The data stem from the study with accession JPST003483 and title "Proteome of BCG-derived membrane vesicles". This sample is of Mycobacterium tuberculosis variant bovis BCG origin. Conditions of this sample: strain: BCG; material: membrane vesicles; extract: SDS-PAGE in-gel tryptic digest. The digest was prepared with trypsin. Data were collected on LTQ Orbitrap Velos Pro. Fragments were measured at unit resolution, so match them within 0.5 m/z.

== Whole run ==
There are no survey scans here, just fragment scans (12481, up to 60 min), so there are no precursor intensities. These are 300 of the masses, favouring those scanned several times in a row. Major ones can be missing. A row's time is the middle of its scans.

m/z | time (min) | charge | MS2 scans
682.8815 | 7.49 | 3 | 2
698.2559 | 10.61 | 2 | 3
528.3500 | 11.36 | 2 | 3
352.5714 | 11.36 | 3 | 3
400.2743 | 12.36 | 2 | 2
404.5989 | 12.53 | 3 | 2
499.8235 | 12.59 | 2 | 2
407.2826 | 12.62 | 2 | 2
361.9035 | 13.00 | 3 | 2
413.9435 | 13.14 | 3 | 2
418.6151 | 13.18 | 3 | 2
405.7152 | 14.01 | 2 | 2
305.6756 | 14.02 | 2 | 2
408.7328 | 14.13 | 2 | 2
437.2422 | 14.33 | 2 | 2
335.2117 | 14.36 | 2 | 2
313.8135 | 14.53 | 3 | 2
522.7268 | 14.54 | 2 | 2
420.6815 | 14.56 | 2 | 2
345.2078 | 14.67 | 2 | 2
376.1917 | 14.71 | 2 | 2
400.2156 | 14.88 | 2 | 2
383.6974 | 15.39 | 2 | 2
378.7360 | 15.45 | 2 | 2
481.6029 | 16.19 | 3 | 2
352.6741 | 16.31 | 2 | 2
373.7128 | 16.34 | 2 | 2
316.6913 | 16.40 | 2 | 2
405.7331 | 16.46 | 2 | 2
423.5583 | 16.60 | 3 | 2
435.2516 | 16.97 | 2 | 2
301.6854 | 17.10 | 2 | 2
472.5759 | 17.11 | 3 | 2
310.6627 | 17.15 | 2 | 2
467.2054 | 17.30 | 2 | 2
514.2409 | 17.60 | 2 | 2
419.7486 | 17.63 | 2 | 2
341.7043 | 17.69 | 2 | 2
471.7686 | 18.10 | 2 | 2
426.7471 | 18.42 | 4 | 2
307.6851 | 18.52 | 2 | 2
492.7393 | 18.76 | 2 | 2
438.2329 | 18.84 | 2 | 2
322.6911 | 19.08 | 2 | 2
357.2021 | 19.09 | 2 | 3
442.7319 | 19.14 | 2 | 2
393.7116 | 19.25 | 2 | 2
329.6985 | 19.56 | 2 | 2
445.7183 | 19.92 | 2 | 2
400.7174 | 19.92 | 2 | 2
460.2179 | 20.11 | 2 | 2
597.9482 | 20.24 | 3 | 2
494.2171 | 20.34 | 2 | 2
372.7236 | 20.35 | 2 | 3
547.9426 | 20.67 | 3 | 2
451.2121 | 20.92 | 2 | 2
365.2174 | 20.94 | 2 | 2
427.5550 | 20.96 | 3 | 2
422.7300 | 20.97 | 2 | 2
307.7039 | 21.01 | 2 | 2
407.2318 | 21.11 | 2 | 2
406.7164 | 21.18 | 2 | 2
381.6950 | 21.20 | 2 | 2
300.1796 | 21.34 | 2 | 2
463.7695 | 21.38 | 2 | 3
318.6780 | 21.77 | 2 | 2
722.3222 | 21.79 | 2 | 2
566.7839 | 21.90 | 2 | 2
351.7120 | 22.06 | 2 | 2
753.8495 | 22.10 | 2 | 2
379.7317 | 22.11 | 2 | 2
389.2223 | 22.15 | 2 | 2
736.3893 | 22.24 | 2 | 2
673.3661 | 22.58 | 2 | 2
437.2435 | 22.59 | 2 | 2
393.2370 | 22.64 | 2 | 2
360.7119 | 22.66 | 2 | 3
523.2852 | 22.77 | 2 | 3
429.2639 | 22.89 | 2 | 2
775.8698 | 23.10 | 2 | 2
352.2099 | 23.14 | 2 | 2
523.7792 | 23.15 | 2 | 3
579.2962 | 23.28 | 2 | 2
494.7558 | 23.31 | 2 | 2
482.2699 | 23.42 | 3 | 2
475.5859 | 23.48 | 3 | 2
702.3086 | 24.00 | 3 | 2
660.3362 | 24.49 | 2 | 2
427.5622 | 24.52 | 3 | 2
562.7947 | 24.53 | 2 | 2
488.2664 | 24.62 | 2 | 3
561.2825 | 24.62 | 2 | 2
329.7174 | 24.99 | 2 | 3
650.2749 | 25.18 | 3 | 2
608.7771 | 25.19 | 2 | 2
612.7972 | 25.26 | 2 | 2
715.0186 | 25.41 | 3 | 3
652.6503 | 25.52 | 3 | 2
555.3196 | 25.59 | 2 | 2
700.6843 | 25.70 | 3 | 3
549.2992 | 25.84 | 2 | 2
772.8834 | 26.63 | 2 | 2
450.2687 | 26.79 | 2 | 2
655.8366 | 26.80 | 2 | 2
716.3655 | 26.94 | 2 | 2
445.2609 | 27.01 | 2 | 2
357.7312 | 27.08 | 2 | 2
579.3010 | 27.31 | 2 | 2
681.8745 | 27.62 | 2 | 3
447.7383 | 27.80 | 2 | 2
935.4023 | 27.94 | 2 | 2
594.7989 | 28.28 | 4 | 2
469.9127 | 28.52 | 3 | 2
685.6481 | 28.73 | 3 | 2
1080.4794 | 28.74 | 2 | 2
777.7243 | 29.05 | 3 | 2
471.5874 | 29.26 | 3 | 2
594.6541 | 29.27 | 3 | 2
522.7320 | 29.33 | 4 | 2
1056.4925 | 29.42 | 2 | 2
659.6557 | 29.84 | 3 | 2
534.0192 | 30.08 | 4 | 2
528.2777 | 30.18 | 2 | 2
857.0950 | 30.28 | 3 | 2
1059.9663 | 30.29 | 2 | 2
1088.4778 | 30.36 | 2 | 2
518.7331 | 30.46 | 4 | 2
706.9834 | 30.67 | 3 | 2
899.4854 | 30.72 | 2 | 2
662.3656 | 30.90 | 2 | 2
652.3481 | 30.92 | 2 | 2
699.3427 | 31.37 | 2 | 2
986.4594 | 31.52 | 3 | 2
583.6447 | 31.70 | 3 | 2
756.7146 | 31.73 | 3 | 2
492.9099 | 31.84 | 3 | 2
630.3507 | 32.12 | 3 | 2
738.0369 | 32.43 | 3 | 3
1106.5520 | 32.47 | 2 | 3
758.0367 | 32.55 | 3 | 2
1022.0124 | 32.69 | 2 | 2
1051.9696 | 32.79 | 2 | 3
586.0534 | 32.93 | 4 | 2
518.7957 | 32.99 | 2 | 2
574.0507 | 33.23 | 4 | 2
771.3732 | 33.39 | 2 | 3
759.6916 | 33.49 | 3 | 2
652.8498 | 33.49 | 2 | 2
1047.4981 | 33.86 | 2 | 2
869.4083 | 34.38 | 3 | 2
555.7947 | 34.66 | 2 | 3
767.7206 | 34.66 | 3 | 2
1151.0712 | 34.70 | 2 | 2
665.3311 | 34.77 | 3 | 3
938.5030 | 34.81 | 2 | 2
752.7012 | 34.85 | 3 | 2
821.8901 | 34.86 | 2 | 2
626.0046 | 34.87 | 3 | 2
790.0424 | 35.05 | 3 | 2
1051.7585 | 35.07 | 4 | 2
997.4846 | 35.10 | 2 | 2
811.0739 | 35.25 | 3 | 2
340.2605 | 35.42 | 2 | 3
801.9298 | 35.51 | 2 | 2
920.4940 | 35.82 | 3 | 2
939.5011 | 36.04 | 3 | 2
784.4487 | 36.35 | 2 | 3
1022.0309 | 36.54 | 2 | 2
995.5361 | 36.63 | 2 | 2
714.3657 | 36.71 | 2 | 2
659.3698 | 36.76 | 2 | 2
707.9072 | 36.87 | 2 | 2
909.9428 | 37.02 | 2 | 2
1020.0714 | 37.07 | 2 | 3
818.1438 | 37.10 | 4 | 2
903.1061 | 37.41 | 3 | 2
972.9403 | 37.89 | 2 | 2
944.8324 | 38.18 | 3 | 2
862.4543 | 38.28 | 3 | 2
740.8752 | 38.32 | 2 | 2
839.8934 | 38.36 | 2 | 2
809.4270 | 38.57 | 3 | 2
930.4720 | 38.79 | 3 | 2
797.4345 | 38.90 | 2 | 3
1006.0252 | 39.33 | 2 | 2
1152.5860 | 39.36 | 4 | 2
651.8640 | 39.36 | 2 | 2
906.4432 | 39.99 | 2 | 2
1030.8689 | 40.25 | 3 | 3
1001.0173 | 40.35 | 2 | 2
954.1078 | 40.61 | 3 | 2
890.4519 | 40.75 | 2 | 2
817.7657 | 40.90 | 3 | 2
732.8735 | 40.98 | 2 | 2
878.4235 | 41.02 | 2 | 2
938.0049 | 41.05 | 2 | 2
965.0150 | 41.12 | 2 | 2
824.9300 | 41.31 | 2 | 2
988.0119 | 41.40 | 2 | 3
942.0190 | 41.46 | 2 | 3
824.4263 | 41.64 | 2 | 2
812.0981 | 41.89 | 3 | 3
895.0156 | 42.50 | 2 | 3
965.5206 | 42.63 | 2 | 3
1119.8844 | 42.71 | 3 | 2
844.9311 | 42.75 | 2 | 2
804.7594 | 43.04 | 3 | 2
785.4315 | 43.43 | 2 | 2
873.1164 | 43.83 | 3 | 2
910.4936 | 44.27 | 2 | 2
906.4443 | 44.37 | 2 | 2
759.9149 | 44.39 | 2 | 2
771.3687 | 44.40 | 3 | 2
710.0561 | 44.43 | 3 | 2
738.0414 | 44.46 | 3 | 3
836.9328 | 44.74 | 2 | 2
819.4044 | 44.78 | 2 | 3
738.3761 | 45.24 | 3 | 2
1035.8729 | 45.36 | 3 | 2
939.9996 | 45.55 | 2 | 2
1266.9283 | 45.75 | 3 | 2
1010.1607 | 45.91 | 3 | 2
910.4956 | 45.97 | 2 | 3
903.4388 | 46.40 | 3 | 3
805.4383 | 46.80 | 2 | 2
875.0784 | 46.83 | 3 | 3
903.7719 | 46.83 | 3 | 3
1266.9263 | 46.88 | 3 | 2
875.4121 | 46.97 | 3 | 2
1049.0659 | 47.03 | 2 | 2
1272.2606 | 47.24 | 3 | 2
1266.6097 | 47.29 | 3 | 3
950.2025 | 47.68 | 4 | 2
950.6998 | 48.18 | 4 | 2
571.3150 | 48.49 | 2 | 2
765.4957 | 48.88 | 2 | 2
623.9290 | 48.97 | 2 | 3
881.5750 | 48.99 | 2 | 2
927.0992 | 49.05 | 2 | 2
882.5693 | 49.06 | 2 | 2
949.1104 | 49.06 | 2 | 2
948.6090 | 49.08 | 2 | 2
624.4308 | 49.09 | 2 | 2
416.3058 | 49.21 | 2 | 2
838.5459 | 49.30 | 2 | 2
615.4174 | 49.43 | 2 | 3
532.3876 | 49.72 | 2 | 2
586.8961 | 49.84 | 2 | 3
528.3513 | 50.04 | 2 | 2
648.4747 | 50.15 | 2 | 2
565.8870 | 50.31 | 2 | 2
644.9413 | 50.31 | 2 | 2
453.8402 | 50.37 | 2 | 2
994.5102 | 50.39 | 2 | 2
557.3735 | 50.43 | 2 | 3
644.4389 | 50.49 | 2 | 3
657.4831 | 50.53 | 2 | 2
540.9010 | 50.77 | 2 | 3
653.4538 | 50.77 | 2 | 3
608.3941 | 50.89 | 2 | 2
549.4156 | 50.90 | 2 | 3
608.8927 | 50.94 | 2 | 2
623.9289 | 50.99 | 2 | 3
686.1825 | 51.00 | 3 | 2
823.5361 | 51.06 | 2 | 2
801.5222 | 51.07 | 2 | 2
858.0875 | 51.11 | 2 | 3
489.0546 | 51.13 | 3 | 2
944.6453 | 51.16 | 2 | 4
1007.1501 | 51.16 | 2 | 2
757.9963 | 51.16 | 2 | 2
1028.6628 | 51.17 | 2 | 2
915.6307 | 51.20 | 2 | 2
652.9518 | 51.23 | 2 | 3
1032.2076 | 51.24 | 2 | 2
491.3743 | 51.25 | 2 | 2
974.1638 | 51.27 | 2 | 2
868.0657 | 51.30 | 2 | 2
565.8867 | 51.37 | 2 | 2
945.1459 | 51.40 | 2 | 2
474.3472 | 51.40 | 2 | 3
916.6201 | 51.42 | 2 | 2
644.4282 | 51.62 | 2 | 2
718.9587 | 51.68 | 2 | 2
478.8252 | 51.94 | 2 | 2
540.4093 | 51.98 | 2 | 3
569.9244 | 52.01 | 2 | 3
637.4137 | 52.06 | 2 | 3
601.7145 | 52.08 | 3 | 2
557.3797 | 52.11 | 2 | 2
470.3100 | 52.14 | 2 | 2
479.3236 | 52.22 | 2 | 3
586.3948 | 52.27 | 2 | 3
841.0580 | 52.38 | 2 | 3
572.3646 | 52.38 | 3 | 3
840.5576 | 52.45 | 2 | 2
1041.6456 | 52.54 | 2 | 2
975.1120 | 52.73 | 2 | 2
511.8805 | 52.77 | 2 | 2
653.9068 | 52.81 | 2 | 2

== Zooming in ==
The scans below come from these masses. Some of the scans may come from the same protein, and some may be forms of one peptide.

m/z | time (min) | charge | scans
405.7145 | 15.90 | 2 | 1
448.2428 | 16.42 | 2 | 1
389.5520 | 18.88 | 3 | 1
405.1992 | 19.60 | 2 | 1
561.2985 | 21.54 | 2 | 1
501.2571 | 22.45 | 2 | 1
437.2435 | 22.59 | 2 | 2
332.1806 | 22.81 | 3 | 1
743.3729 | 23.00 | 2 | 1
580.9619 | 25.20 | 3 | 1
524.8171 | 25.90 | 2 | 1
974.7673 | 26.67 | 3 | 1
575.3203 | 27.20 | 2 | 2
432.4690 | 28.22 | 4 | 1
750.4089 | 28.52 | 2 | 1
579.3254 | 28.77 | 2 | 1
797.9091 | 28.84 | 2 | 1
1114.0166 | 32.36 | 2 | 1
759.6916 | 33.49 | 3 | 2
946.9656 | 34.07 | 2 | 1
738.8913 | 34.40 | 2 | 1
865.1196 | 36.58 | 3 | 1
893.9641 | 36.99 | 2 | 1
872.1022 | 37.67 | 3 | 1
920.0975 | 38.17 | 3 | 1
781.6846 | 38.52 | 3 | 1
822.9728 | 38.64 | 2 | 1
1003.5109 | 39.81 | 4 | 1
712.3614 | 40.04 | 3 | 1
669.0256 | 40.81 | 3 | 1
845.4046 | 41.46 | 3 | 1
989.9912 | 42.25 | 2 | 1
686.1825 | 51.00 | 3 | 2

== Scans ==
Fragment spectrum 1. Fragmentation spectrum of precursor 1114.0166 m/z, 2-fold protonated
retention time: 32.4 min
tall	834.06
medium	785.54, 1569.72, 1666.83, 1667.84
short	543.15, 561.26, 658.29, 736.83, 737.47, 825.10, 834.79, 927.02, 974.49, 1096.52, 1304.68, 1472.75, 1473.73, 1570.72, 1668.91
Fragment annotation:
  974.49 y8
  1304.68 y11
  1472.75 y13
  1569.72 y14
  785.54 y14^2+
  1666.83 y15
  834.06 y15^2+
  927.02 y16^2+
  658.29 b6
  825.10 y15-H2O^2+
  543.15 b5-H2O
  1473.73 y13 M+1
  1570.72 y14 M+1
  1667.84 y15 M+1
Peptide matches:
1) SADTWPPPATTQSYYLSADR: strong
Protein: Putative serine esterase Rv1835c (Rv1835c, P9WIQ9)

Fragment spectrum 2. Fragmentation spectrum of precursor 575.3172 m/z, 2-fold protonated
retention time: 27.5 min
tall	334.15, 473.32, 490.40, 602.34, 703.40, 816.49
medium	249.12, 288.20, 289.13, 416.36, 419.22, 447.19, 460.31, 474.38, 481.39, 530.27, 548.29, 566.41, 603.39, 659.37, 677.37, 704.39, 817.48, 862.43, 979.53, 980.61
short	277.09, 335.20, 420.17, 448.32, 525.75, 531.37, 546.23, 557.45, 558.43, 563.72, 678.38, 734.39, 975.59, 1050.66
Fragment annotation:
  288.20 y2
  416.36 y3
  473.32 y4
  602.34 y5
  703.40 y6
  816.49 y7
  979.53 y8
  490.40 y8^2+
  1050.66 y9
  525.75 y9^2+
  334.15 b3
  447.19 b4
  548.29 b5
  677.37 b6
  734.39 b7
  862.43 b8
  975.59 b9
  481.39 y8-H2O^2+
  530.27 b5-H2O
  659.37 b6-H2O
  419.22 a4
  566.41 prec-H2O^2+
  448.32 b4 M+1
  474.38 y4 M+1
  531.37 b5-H2O M+1
  603.39 y5 M+1
  678.38 b6 M+1
  704.39 y6 M+1
  817.48 y7 M+1
  980.61 y8 M+1
Peptide matches:
1) VAYITEGQLR: very strong
Protein: Putative serine esterase Rv1835c (Rv1835c, P9WIQ9)

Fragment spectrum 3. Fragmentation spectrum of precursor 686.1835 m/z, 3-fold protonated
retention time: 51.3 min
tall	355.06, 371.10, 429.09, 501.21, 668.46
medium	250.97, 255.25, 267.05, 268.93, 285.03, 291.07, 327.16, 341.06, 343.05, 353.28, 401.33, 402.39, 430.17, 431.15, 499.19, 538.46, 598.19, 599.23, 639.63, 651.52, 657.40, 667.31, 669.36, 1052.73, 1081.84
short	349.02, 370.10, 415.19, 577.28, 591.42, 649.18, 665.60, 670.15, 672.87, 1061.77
Fragment annotation: -
Peptide matches: none found

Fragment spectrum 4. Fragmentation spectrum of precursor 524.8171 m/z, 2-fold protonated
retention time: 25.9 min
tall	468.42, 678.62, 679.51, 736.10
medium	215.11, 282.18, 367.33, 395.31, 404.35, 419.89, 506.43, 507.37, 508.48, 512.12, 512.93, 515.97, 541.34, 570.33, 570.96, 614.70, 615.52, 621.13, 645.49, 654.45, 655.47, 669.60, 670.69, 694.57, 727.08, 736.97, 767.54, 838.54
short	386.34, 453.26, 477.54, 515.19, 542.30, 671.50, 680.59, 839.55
Fragment annotation:
  404.35 y3
  541.34 y4
  654.45 y5
  767.54 y6
  838.54 y7
  419.89 y7^2+
  468.42 y8^2+
  282.18 b3
  395.31 b4
  645.49 b6
  386.34 y3-H2O
  367.33 a4
  515.97 prec-H2O^2+
  542.30 y4 M+1
  655.47 y5 M+1
  839.55 y7 M+1
Peptide matches:
1) LPAILHQTR: very strong
Protein: Putative serine esterase Rv1835c (Rv1835c, P9WIQ9)

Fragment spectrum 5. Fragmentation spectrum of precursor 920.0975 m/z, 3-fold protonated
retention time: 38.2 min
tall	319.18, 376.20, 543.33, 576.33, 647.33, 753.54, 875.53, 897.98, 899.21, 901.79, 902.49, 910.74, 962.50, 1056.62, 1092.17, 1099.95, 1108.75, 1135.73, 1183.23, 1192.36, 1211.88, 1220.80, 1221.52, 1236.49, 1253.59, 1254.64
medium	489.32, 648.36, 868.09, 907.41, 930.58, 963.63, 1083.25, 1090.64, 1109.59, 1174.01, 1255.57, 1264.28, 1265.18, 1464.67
Fragment annotation:
  319.18 y3
  376.20 y4
  489.32 y5
  576.33 y6
  647.33 y7
  875.53 y9
  962.50 y10
  753.54 y15^2+
  907.41 y18^2+
  1108.75 y22^2+
  543.33 b5
  1090.64 b11
  1253.59 b12
  1056.62 b20^2+
  1092.17 b21^2+
  1135.73 b22^2+
  1192.36 b23^2+
  1220.80 b24^2+
  1264.28 b25^2+
  1236.49 b12-NH3
  1083.25 b21-H2O^2+
  1183.23 b23-H2O^2+
  963.63 y10 M+1
  1254.64 b12 M+1
Peptide matches:
1) DAENISDSNSGYPIYAVSDIASLGSGR: very strong
Protein: UPF0182 protein MT0070 (MT0070, P9WFL4)

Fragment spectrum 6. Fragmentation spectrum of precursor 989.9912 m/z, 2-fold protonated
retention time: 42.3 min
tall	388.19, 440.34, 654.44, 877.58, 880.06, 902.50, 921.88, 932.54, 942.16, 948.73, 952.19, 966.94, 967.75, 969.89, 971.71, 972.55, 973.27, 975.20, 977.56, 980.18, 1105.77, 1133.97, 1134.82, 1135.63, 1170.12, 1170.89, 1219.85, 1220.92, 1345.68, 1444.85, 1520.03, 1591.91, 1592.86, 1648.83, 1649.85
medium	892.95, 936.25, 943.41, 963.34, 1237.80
Fragment annotation:
  388.19 y5
  877.58 y9
  902.50 b9
  1345.68 b13
  1444.85 b14
  1591.91 b15
  1648.83 b16
  1592.86 b15 M+1
  1649.85 b16 M+1
Peptide matches:
1) VGYAPTLAESLDQVFGPGTG: strong
Protein: UPF0182 protein MT0070 (MT0070, P9WFL4) (or a close relative)

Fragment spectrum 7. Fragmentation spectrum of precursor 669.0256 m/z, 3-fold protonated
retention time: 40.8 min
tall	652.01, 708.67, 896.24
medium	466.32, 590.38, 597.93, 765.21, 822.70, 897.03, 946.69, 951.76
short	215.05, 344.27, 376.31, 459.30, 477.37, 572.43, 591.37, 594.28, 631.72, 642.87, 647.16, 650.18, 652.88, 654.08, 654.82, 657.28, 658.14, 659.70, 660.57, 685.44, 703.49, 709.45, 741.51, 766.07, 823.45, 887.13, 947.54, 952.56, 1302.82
Fragment annotation:
  466.32 y4
  1302.82 y11
  652.01 y11^2+
  708.67 y12^2+
  765.21 y13^2+
  822.70 y14^2+
  896.24 y15^2+
  597.93 y15^3+
  946.69 y16^2+
  477.37 b4
  590.38 b5
  703.49 b6
  344.27 b3-H2O
  572.43 b5-H2O
  685.44 b6-H2O
  591.37 b5 M+1
Peptide matches:
1) LTFDLLPTSYLFQPGHR: very strong
Protein: Putative serine esterase Rv1835c (Rv1835c, P9WIQ9)

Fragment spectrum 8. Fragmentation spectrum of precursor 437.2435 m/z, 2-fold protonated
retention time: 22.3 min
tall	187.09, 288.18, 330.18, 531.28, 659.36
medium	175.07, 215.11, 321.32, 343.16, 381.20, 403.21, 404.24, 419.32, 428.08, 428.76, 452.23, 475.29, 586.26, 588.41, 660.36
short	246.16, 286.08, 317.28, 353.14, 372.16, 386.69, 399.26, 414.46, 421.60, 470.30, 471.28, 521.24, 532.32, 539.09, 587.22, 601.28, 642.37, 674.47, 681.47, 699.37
Fragment annotation:
  175.07 y1
  288.18 y2
  403.21 y3
  531.28 y4
  659.36 y5
  330.18 y5^2+
  386.69 y6^2+
  215.11 b2
  343.16 b3
  471.28 b4
  586.26 b5
  699.37 b6
  642.37 y5-NH3
  321.32 y5-H2O^2+
  187.09 a2
  428.08 prec-H2O^2+
  532.32 y4 M+1
  587.22 b5 M+1
  660.36 y5 M+1
Peptide matches:
1) TLQQDIR: very strong
Protein: Uncharacterized protein Rv1290c (Rv1290c, P9WM35) (or a close relative)

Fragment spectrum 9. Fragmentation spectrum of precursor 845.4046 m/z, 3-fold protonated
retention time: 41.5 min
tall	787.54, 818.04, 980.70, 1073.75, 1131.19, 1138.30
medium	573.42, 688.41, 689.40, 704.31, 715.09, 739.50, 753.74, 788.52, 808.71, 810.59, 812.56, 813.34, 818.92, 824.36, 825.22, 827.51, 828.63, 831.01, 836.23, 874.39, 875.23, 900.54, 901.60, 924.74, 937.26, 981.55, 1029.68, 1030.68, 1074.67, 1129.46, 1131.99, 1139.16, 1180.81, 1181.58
Fragment annotation:
  573.42 y4
  688.41 y5
  787.54 y6
  900.54 y7
  1029.68 y8
  715.09 y12^2+
  836.23 y14^2+
  937.26 y16^2+
  980.70 y17^2+
  1073.75 y18^2+
  1138.30 y19^2+
  818.04 b14^2+
  874.39 b15^2+
  1131.19 b19^2+
  1180.81 b20^2+
  788.52 y6 M+1
  901.60 y7 M+1
Peptide matches:
1) VC(+57.02)EWSSDEIRDGAEIVDWIVR: very strong
Protein: Putative serine esterase Rv1835c (Rv1835c, P9WIQ9)

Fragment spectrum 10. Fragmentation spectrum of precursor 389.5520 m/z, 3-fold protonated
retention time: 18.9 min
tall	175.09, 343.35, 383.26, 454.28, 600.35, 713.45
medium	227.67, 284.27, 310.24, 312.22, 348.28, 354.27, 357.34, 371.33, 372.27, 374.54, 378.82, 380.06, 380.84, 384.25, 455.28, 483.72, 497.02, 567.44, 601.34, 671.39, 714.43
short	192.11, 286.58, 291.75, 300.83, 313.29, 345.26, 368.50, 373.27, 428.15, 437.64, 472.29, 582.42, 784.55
Fragment annotation:
  175.09 y1
  312.22 y2
  383.26 y3
  192.11 y3^2+
  454.28 y4
  567.44 y5
  284.27 y5^2+
  483.72 y9^2+
  472.29 b4
  600.35 b6
  300.83 b6^2+
  713.45 b7
  784.55 b8
  497.02 b10^2+
  582.42 b6-H2O
  291.75 b6-H2O^2+
  227.67 y4^2+ or b4-H2O^2+
  357.34 b3 or b7^2+
  384.25 y3 M+1
  601.34 b6 M+1
  714.43 b7 M+1
Peptide matches:
1) SLRDGAIAAHR: very strong
Protein: Putative serine esterase Rv1835c (Rv1835c, P9WIQ9)

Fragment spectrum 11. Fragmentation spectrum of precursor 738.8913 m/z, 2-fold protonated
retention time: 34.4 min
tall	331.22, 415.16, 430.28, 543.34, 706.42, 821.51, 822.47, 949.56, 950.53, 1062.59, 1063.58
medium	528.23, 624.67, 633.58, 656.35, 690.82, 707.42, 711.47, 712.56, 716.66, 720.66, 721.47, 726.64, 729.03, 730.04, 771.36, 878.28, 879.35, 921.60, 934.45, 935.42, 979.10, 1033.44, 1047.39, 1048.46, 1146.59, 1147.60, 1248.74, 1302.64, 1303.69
Fragment annotation:
  331.22 y3
  430.28 y4
  543.34 y5
  706.42 y6
  821.51 y7
  949.56 y8
  1062.59 y9
  1248.74 y11
  415.16 b4
  528.23 b5
  656.35 b6
  771.36 b7
  934.45 b8
  1047.39 b9
  1146.59 b10
  1302.64 b12
  707.42 y6 M+1
  822.47 y7 M+1
  935.42 b8 M+1
  950.53 y8 M+1
  1048.46 b9 M+1
  1063.58 y9 M+1
  1147.60 b10 M+1
  1303.69 b12 M+1
Peptide matches:
1) IDGELQDYIVGVR: very strong
Protein: UPF0182 protein MT0070 (MT0070, P9WFL4) (or a close relative)

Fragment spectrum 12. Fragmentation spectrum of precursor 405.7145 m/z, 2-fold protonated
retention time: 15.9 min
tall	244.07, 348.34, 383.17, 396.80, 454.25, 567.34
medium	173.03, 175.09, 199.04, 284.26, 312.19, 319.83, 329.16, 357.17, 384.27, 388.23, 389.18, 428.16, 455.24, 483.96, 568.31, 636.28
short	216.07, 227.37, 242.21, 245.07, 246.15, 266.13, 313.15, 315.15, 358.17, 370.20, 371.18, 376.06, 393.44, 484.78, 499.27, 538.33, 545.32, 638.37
Compared with scan 10, this peptide measures about 356.22 Da lighter. Shared peaks include that scan's y1, y2, y3, y4, y5 and y5^2+. Shifted by that mass: scan 10's b6 to 244.07 (b3 here), b7 to 357.17 (b4 here), b8 to 428.16 (b5 here).
Fragment annotation:
  175.09 y1
  312.19 y2
  383.17 y3
  454.25 y4
  567.34 y5
  284.26 y5^2+
  638.37 y6
  319.83 y6^2+
  348.34 y7^2+
  173.03 b2
  244.07 b3
  357.17 b4
  428.16 b5
  499.27 b6
  636.28 b7
  216.07 a3
  329.16 a4
  396.80 prec-H2O^2+
  358.17 b4 M+1
  384.27 y3 M+1
  455.24 y4 M+1
  568.31 y5 M+1
Peptide matches:
1) DGAIAAHR: very strong
Protein: Putative serine esterase Rv1835c (Rv1835c, P9WIQ9)

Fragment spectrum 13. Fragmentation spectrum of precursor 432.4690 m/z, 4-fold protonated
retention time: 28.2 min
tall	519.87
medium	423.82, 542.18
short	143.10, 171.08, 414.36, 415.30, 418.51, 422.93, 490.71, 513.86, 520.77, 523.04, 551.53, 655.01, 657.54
Fragment annotation:
  519.87 y13^3+
  171.08 b2
  542.18 y9-H2O^2+
  143.10 a2
Peptide matches:
1) GLSRPDFDHDGELLR: strong
Protein: Putative serine esterase Rv1835c (Rv1835c, P9WIQ9)

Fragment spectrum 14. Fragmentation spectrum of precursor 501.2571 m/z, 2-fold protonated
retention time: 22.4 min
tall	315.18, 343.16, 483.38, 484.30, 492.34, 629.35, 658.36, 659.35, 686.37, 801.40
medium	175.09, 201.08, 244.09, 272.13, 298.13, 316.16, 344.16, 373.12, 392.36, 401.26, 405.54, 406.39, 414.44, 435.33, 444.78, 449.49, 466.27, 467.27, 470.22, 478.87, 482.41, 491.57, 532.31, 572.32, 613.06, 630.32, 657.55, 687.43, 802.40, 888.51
Fragment annotation:
  175.09 y1
  435.33 y3
  532.31 y4
  629.35 y5
  315.18 y5^2+
  686.37 y6
  801.40 y7
  401.26 y7^2+
  888.51 y8
  444.78 y8^2+
  201.08 b2
  316.16 b3
  373.12 b4
  470.22 b5
  392.36 y7-H2O^2+
  298.13 b3-H2O
  492.34 prec-H2O^2+
  630.32 y5 M+1
  687.43 y6 M+1
  802.40 y7 M+1
Peptide matches:
1) LSDGPPPYR: very strong
Protein: Putative serine esterase Rv1835c (Rv1835c, P9WIQ9)

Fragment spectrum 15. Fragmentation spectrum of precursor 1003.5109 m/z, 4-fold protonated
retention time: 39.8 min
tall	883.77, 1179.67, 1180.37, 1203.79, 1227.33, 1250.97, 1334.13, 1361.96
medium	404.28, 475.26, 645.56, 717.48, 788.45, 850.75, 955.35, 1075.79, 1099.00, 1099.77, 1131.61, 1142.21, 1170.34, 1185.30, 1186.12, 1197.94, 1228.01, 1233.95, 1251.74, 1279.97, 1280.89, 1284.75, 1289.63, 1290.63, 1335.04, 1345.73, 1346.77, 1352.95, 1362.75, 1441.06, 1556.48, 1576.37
Fragment annotation:
  404.28 y4
  475.26 y5
  717.48 y7
  788.45 y8
  1131.61 y11
  1345.73 y13
  1361.96 y26^2+
  1289.63 b13
  645.56 b13^2+
  1233.95 b24^2+
  1334.13 b26^2+
  1441.06 b28^2+
  1352.95 y26-H2O^2+
  1290.63 b13 M+1
  1346.77 y13 M+1
Peptide matches:
1) QVETPPSPPADAVPLLAPHSGYLQTVDVDDIAELAAASR: weak
Protein: Uncharacterized protein Rv1290c (Rv1290c, P9WM35), if the peptide is right

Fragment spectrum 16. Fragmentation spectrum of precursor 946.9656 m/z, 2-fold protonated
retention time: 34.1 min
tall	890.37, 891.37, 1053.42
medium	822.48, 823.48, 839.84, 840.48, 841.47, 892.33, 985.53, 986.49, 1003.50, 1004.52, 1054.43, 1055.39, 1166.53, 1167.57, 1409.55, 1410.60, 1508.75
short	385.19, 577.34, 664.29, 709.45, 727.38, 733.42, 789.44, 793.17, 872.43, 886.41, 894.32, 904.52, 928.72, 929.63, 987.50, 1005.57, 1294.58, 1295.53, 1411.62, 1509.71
Fragment annotation:
  577.34 y5
  664.29 y6
  890.37 y8
  1053.42 y9
  1166.53 y10
  1294.58 y11
  1409.55 y12
  1508.75 y13
  839.84 y15^2+
  385.19 b4
  727.38 b7
  840.48 b8
  1003.50 b9
  872.43 y8-H2O
  709.45 b7-H2O
  822.48 b8-H2O
  985.53 b9-H2O
  841.47 b8 M+1
  891.37 y8 M+1
  1004.52 b9 M+1
  1054.43 y9 M+1
  1167.57 y10 M+1
  1295.53 y11 M+1
  1410.60 y12 M+1
  1509.71 y13 M+1
Peptide matches:
1) TLGLVDQLYPESDTADR: very strong
Protein: Uncharacterized protein Rv1290c (Rv1290c, P9WM35) (or a close relative)

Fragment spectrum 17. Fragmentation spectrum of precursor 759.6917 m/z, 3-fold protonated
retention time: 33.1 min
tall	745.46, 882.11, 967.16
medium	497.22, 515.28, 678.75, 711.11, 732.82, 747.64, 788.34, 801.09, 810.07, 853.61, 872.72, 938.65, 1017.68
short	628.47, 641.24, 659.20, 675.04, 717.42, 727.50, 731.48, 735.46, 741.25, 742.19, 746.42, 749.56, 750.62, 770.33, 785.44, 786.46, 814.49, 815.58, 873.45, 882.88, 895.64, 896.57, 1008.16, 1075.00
Fragment annotation:
  896.57 y7
  745.46 y12^2+
  810.07 y13^2+
  853.61 y14^2+
  882.11 y15^2+
  938.65 y16^2+
  967.16 y17^2+
  1017.68 y18^2+
  1075.00 y19^2+
  515.28 b6
  659.20 b8
  788.34 b9
  497.22 b6-H2O
  641.24 b8-H2O
  770.33 b9-H2O
Peptide matches:
1) GADTGIGSEPPVHYFTMVENR: very strong
Protein: Putative serine esterase Rv1835c (Rv1835c, P9WIQ9)

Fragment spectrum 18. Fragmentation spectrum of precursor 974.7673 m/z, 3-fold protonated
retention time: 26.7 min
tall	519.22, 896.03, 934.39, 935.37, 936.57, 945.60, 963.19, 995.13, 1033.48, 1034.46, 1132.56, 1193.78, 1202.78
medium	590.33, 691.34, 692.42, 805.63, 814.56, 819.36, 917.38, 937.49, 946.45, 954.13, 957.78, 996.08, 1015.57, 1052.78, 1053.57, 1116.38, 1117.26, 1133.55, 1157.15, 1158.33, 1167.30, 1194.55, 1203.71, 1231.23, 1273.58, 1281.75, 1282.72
Fragment annotation:
  519.22 y5
  590.33 y6
  691.34 y7
  819.36 y8
  934.39 y9
  1033.48 y10
  1132.56 y11
  1015.57 y19^2+
  1157.15 y22^2+
  814.56 b15^2+
  896.03 b16^2+
  945.60 b17^2+
  995.13 b18^2+
  1052.78 b19^2+
  1116.38 b20^2+
  1167.30 b21^2+
  1202.78 b22^2+
  1231.23 b23^2+
  1281.75 b24^2+
  917.38 y9-NH3
  936.57 b17-H2O^2+
  1034.46 y10 M+1
  1133.55 y11 M+1
Peptide matches:
1) QLRPDAPDC(+57.02)DSGADEYVVDQTAGTGER: very strong
Protein: Putative serine esterase Rv1835c (Rv1835c, P9WIQ9)

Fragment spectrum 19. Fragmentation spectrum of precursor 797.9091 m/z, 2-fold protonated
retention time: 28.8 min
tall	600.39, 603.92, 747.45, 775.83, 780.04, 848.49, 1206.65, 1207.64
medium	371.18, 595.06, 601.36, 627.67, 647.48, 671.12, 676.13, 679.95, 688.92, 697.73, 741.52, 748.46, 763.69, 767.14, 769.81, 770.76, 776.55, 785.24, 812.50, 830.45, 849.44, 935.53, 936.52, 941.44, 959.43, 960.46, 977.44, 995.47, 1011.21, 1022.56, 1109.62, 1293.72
Fragment annotation:
  600.39 y5
  747.45 y6
  848.49 y7
  935.53 y8
  1022.56 y9
  1109.62 y10
  1206.65 y11
  603.92 y11^2+
  1293.72 y12
  647.48 y12^2+
  741.52 y14^2+
  995.47 b10
  595.06 y11-H2O^2+
  688.92 y13-H2O^2+
  371.18 b4-H2O
  977.44 b10-H2O
  601.36 y5 M+1
  748.46 y6 M+1
  849.44 y7 M+1
  936.52 y8 M+1
  1207.64 y11 M+1
Peptide matches:
1) ISTSPSSSTFPQLSR: very strong
Protein: UPF0182 protein MT0070 (MT0070, P9WFL4) (or a close relative)

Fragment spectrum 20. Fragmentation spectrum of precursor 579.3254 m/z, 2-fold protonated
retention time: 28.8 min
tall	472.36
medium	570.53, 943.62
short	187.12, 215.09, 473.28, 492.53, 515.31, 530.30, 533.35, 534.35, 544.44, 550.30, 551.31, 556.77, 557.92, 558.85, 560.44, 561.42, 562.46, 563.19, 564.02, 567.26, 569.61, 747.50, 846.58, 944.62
Fragment annotation:
  747.50 y7
  943.62 y9
  472.36 y9^2+
  570.53 prec-H2O^2+
  944.62 y9 M+1
Peptide matches:
1) DVPVDVTTIAK: strong
Protein: UPF0182 protein MT0070 (MT0070, P9WFL4) (or a close relative)

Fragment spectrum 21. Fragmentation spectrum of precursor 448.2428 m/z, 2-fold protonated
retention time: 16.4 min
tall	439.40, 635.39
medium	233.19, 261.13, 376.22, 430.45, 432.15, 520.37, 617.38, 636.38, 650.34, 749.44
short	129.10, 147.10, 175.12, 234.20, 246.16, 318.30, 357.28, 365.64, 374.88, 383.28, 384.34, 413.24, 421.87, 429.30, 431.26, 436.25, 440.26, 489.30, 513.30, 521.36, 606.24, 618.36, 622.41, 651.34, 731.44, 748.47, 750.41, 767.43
Fragment annotation:
  147.10 y1
  246.16 y2
  383.28 y3
  520.37 y4
  635.39 y5
  318.30 y5^2+
  748.47 y6
  374.88 y6^2+
  261.13 b2
  376.22 b3
  513.30 b4
  650.34 b5
  749.44 b6
  617.38 y5-H2O
  233.19 a2
  439.40 prec-H2O^2+
  384.34 y3 M+1
  521.36 y4 M+1
  636.38 y5 M+1
  651.34 b5 M+1
  750.41 b6 M+1
Peptide matches:
1) FIDHHVK: strong
Protein: Putative serine esterase Rv1835c (Rv1835c, P9WIQ9)

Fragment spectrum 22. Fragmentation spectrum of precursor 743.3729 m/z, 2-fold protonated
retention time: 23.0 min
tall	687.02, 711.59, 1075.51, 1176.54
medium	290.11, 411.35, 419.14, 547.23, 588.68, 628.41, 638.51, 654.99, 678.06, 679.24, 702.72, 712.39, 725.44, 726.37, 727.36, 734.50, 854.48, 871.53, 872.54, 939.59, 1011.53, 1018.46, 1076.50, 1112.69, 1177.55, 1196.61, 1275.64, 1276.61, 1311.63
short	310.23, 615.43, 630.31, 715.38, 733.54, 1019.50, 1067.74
Fragment annotation:
  290.11 y2
  419.14 y3
  547.23 y4
  871.53 y7
  1018.46 y8
  1075.51 y9
  1176.54 y10
  588.68 y10^2+
  1275.64 y11
  638.51 y11^2+
  687.02 y12^2+
  310.23 b3
  411.35 b4
  615.43 b6
  939.59 b9
  1067.74 b10
  1196.61 b11
  1311.63 b12
  628.41 y5-H2O
  854.48 y7-NH3
  678.06 y12-H2O^2+
  715.38 a7
  725.44 b7-H2O or y6-H2O
  734.50 prec-H2O^2+
  872.54 y7 M+1
  1019.50 y8 M+1
  1076.50 y9 M+1
  1177.55 y10 M+1
  1276.61 y11 M+1
Peptide matches:
1) LPVTGM(+15.99)QPVQEDR: very strong
Protein: Putative serine esterase Rv1835c (Rv1835c, P9WIQ9)

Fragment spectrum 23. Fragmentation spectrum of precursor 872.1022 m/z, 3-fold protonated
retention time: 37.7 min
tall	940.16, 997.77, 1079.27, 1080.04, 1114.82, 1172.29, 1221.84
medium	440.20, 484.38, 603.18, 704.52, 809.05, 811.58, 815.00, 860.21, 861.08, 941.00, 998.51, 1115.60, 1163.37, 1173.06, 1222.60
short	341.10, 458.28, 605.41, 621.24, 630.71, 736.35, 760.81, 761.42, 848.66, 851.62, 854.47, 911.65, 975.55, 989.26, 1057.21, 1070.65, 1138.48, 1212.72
Fragment annotation:
  484.38 y4
  704.52 y11^2+
  760.81 y12^2+
  811.58 y13^2+
  861.08 y14^2+
  911.65 y15^2+
  940.16 y16^2+
  997.77 y17^2+
  1079.27 y18^2+
  1172.29 y20^2+
  1221.84 y21^2+
  815.00 y21^3+
  848.66 y22^3+
  458.28 b5
  621.24 b6
  736.35 b7
  440.20 b5-H2O
  603.18 b6-H2O
  975.55 b10-H2O
  1114.82 y19^2+ or b20^2+
Peptide matches:
1) ATVDAYDGTVTLFQFDRDDPVLR: very strong
Protein: UPF0182 protein MT0070 (MT0070, P9WFL4) (or a close relative)

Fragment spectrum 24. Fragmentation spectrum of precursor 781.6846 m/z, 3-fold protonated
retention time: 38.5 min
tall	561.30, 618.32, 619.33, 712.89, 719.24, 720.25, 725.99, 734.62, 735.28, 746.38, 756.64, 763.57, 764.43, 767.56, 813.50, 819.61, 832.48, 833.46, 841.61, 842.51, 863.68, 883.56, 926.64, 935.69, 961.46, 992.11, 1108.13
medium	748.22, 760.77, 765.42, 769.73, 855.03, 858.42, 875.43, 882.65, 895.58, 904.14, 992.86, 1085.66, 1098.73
Fragment annotation: -
Peptide matches: not identified

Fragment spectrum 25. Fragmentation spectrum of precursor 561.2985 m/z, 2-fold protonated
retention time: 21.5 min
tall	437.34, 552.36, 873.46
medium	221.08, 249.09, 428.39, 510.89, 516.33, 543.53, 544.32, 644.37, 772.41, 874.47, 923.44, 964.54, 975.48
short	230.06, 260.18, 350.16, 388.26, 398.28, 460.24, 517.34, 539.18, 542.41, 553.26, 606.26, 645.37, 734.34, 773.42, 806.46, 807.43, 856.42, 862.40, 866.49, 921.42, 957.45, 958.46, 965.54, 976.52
Fragment annotation:
  260.18 y2
  388.26 y3
  516.33 y4
  644.37 y5
  772.41 y6
  873.46 y7
  437.34 y7^2+
  510.89 y8^2+
  249.09 b2
  350.16 b3
  606.26 b5
  734.34 b6
  862.40 b7
  975.48 b8
  856.42 y7-NH3
  428.39 y7-H2O^2+
  460.24 b4-H2O
  957.45 b8-H2O
  958.46 b8-NH3
  221.08 a2
  552.36 prec-H2O^2+
  517.34 y4 M+1
  645.37 y5 M+1
  773.42 y6 M+1
  874.47 y7 M+1
  976.52 b8 M+1
Peptide matches:
1) TFTQQQQLK: very strong
Protein: UPF0182 protein MT0070 (MT0070, P9WFL4) (or a close relative)

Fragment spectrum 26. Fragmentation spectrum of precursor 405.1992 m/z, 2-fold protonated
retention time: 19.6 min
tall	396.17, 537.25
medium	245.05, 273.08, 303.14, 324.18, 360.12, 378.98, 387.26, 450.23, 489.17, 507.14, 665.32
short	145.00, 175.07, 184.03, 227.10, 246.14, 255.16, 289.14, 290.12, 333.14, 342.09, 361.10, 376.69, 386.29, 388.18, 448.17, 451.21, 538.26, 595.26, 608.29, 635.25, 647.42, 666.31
Fragment annotation:
  175.07 y1
  303.14 y3
  450.23 y4
  537.25 y5
  608.29 y6
  665.32 y7
  333.14 y7^2+
  145.00 b2
  273.08 b4
  360.12 b5
  507.14 b6
  635.25 b8
  324.18 y7-H2O^2+
  184.03 b3-H2O
  255.16 b4-H2O
  342.09 b5-H2O
  489.17 b6-H2O
  245.05 a4
  396.17 prec-H2O^2+
  451.21 y4 M+1
  538.26 y5 M+1
  666.31 y7 M+1
Peptide matches:
1) GSGASFGAR: very strong
Protein: Putative serine esterase Rv1835c (Rv1835c, P9WIQ9)

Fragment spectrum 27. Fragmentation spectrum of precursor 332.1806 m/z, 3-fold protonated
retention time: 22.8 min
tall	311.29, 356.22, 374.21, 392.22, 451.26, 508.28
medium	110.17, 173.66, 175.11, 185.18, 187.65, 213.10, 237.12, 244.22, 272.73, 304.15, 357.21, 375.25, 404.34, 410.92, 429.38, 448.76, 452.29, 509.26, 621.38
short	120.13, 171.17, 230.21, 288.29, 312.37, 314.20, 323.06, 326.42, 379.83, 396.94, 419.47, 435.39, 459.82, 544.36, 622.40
Fragment annotation:
  175.11 y1
  304.15 y2
  451.26 y3
  508.28 y4
  621.38 y5
  311.29 y5^2+
  379.83 y6^2+
  429.38 y7^2+
  237.12 b2
  374.21 b3
  187.65 b3^2+
  244.22 b4^2+
  544.36 b5
  272.73 b5^2+
  410.92 b7^2+
  356.22 b3-H2O
  120.13 immonium F
  357.21 b3-H2O M+1
  375.25 b3 M+1
  452.29 y3 M+1
  509.26 y4 M+1
  622.40 y5 M+1
Peptide matches:
1) HVHIGFER: very strong
Protein: Uncharacterized protein Rv1290c (Rv1290c, P9WM35) (or a close relative)

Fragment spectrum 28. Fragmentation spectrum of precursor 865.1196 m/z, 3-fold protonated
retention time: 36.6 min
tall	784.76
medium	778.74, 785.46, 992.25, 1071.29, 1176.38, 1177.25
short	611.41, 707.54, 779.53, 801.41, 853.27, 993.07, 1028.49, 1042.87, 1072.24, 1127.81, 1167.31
Fragment annotation:
  992.25 y17^2+
  1071.29 y19^2+
  1176.38 y21^2+
  784.76 y21^3+
  778.74 y13^2+ or y21-H2O^3+
Peptide matches:
1) LEPIGTPIESGSINLISPHNYWR: strong
Protein: Putative serine esterase Rv1835c (Rv1835c, P9WIQ9)

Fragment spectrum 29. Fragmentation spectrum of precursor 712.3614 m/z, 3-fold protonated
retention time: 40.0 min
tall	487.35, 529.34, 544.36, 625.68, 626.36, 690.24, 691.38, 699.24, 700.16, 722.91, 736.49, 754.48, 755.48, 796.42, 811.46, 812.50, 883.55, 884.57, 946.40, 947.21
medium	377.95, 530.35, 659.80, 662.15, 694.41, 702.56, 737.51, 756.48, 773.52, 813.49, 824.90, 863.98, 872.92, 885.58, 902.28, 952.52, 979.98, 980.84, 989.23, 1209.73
Fragment annotation:
  487.35 y5
  544.36 y6
  691.38 y7
  872.92 y17^2+
  702.56 b7
  773.52 b8
  722.91 b14^2+
  796.42 b15^2+
  952.52 b19^2+
  863.98 y17-H2O^2+
  824.90 b16^2+ or y16^2+
  902.28 b18^2+ or b9
Peptide matches:
1) VGYAPTLAESLDQVFGPGTGR: strong
Protein: UPF0182 protein MT0070 (MT0070, P9WFL4) (or a close relative)

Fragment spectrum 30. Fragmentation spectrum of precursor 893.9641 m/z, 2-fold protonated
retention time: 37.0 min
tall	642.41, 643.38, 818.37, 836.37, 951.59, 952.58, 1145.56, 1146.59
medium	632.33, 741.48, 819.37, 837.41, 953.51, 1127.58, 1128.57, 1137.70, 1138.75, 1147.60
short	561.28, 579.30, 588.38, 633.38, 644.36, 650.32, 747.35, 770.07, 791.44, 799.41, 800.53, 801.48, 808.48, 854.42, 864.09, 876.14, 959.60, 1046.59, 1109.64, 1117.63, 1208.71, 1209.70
Fragment annotation:
  642.41 y6
  741.48 y7
  951.59 y9
  1137.70 y10
  1208.71 y11
  770.07 y15^2+
  579.30 b6
  650.32 b7
  836.37 b8
  1046.59 b10
  1145.56 b11
  561.28 b6-H2O
  632.33 b7-H2O
  818.37 b8-H2O
  1127.58 b11-H2O
  808.48 a8
  1117.63 a11
  633.38 b7-H2O M+1
  643.38 y6 M+1
  819.37 b8-H2O M+1
  837.41 b8 M+1
  952.58 y9 M+1
  1128.57 b11-H2O M+1
  1138.75 y10 M+1
  1146.59 b11 M+1
  1209.70 y11 M+1
Peptide matches:
1) TFASGDAWPLVPGEIAR: strong
Protein: Putative serine esterase Rv1835c (Rv1835c, P9WIQ9)

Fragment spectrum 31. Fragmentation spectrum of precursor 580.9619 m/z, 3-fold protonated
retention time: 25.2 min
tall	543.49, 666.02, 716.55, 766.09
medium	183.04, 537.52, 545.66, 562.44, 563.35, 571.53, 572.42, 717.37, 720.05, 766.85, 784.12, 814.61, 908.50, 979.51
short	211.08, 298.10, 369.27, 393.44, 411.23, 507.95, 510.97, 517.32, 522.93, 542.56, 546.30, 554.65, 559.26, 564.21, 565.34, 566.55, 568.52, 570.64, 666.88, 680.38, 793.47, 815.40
Relative to scan 22, the neutral mass is about 255.13 Da heavier. The peaks in common include scan 22's b4. Shifted by that mass, divided by the ion's charge: that scan's y10^2+ to 716.55 (y12^2+ here), y11^2+ to 766.09 (y13^2+ here), y12^2+ to 814.61 (y14^2+ here).
Fragment annotation:
  507.95 y8^2+
  666.02 y11^2+
  716.55 y12^2+
  766.09 y13^2+
  814.61 y14^2+
  543.49 y14^3+
  211.08 b2
  411.23 b4
  784.12 b14^2+
  537.52 y14-H2O^3+
  517.32 b10-H2O^2+
  571.53 y9^2+ or a6
Peptide matches:
1) LPVTGMQPVQEDRDR: very strong
Protein: Putative serine esterase Rv1835c (Rv1835c, P9WIQ9)

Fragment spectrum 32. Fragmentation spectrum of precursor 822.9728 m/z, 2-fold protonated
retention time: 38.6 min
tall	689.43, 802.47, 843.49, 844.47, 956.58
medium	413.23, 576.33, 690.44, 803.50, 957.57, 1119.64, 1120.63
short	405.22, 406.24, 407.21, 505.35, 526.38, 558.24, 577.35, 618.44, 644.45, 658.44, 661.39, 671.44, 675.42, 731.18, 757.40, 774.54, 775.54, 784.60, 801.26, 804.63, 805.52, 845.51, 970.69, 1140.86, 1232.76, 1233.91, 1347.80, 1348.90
Fragment annotation:
  505.35 y5
  618.44 y6
  675.42 y7
  843.49 y9
  956.58 y10
  1119.64 y11
  1232.76 y12
  1347.80 y13
  731.18 y14^2+
  413.23 b4
  526.38 b5
  689.43 b6
  802.47 b7
  970.69 b9
  671.44 b6-H2O
  784.60 b7-H2O
  661.39 a6
  774.54 a7
  690.44 b6 M+1
  803.50 b7 M+1
  844.47 y9 M+1
  957.57 y10 M+1
  1120.63 y11 M+1
  1233.91 y12 M+1
  1348.90 y13 M+1
Peptide matches:
1) IAIDLYLPAGLTSAAR: very strong
Protein: Putative serine esterase Rv1835c (Rv1835c, P9WIQ9)

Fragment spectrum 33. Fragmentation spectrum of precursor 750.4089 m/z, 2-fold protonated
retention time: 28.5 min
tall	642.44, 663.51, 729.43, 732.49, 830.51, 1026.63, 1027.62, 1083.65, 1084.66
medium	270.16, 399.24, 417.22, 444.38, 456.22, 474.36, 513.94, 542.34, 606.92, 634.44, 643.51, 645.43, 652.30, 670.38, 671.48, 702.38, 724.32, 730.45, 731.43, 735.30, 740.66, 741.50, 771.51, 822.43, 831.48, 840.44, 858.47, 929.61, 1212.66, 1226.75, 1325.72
Fragment annotation:
  444.38 y4
  642.44 y6
  729.43 y7
  830.51 y8
  929.61 y9
  1026.63 y10
  513.94 y10^2+
  1083.65 y11
  542.34 y11^2+
  1212.66 y12
  606.92 y12^2+
  663.51 y13^2+
  417.22 b4
  474.36 b5
  670.38 b7
  771.51 b8
  858.47 b9
  1226.75 b13
  270.16 b3-H2O
  399.24 b4-H2O
  456.22 b5-H2O
  652.30 b7-H2O
  840.44 b9-H2O
  643.51 y6 M+1
  671.48 b7 M+1
  730.45 y7 M+1
  831.48 y8 M+1
  1027.62 y10 M+1
  1084.66 y11 M+1
Peptide matches:
1) SSLEGPVTSPTGIVR: very strong
Protein: UPF0182 protein MT0070 (MT0070, P9WFL4) (or a close relative)

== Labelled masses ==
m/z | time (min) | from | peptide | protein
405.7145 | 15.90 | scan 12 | DGAIAAHR | Rv1835c
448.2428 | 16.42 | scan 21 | FIDHHVK | Rv1835c
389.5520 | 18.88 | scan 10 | SLRDGAIAAHR | Rv1835c
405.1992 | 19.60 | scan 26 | GSGASFGAR | Rv1835c
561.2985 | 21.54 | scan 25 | TFTQQQQLK | MT0070 (or a close relative)
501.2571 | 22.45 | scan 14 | LSDGPPPYR | Rv1835c
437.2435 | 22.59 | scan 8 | TLQQDIR | Rv1290c (or a close relative)
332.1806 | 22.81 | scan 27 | HVHIGFER | Rv1290c (or a close relative)
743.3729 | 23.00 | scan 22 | LPVTGM(+15.99)QPVQEDR | Rv1835c
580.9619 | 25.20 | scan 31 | LPVTGMQPVQEDRDR | Rv1835c
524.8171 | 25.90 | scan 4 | LPAILHQTR | Rv1835c
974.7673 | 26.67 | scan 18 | QLRPDAPDC(+57.02)DSGADEYVVDQTAGTGER | Rv1835c
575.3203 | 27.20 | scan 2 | VAYITEGQLR | Rv1835c
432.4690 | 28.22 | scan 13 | GLSRPDFDHDGELLR | Rv1835c
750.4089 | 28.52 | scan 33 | SSLEGPVTSPTGIVR | MT0070 (or a close relative)
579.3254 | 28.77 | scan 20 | DVPVDVTTIAK | MT0070 (or a close relative)
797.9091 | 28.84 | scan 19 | ISTSPSSSTFPQLSR | MT0070 (or a close relative)
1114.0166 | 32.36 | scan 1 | SADTWPPPATTQSYYLSADR | Rv1835c
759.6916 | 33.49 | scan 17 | GADTGIGSEPPVHYFTMVENR | Rv1835c
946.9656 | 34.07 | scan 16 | TLGLVDQLYPESDTADR | Rv1290c (or a close relative)
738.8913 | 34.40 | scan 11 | IDGELQDYIVGVR | MT0070 (or a close relative)
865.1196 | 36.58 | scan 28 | LEPIGTPIESGSINLISPHNYWR | Rv1835c
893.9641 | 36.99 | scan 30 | TFASGDAWPLVPGEIAR | Rv1835c
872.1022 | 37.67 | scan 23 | ATVDAYDGTVTLFQFDRDDPVLR | MT0070 (or a close relative)
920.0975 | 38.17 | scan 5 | DAENISDSNSGYPIYAVSDIASLGSGR | MT0070
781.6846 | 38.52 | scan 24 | unassigned | -
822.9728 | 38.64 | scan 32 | IAIDLYLPAGLTSAAR | Rv1835c
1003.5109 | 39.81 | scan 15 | QVETPPSPPADAVPLLAPHSGYLQTVDVDDIAELAAASR (uncertain) | Rv1290c, if the peptide is right
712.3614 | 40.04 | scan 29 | VGYAPTLAESLDQVFGPGTGR | MT0070 (or a close relative)
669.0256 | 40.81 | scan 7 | LTFDLLPTSYLFQPGHR | Rv1835c
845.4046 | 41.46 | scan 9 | VC(+57.02)EWSSDEIRDGAEIVDWIVR | Rv1835c
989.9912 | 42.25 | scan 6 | VGYAPTLAESLDQVFGPGTG | MT0070 (or a close relative)
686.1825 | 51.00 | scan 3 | unassigned | -

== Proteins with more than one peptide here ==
- Scans 1, 2, 4, 7, 9, 10, 12, 13, 14, 17, 18, 21, 22, 26, 28, 30, 31 and 32: 18 peptides of Putative serine esterase Rv1835c (Rv1835c, P9WIQ9). These scans cover residues 42-66, 113-142, 226-251, 283-305, 361-403, 406-452, 523-532, 538-546 and 553-586 of its 628 residues.
- Scans 5, 6, 11, 19, 20, 23, 25, 29 and 33: 9 peptides of UPF0182 protein MT0070 (MT0070, P9WFL4). These scans cover residues 358-368, 380-388, 404-416, 457-483, 618-632, 646-668, 851-865 and 881-901 of its 979 residues. 8 of the peptides could also come from a close relative.
- Scans 8, 16 and 27: 3 peptides of Uncharacterized protein Rv1290c (Rv1290c, P9WM35). These scans cover residues 232-248 and 330-344 of its 521 residues. Each could also come from a close relative. Scan 15 may belong here too.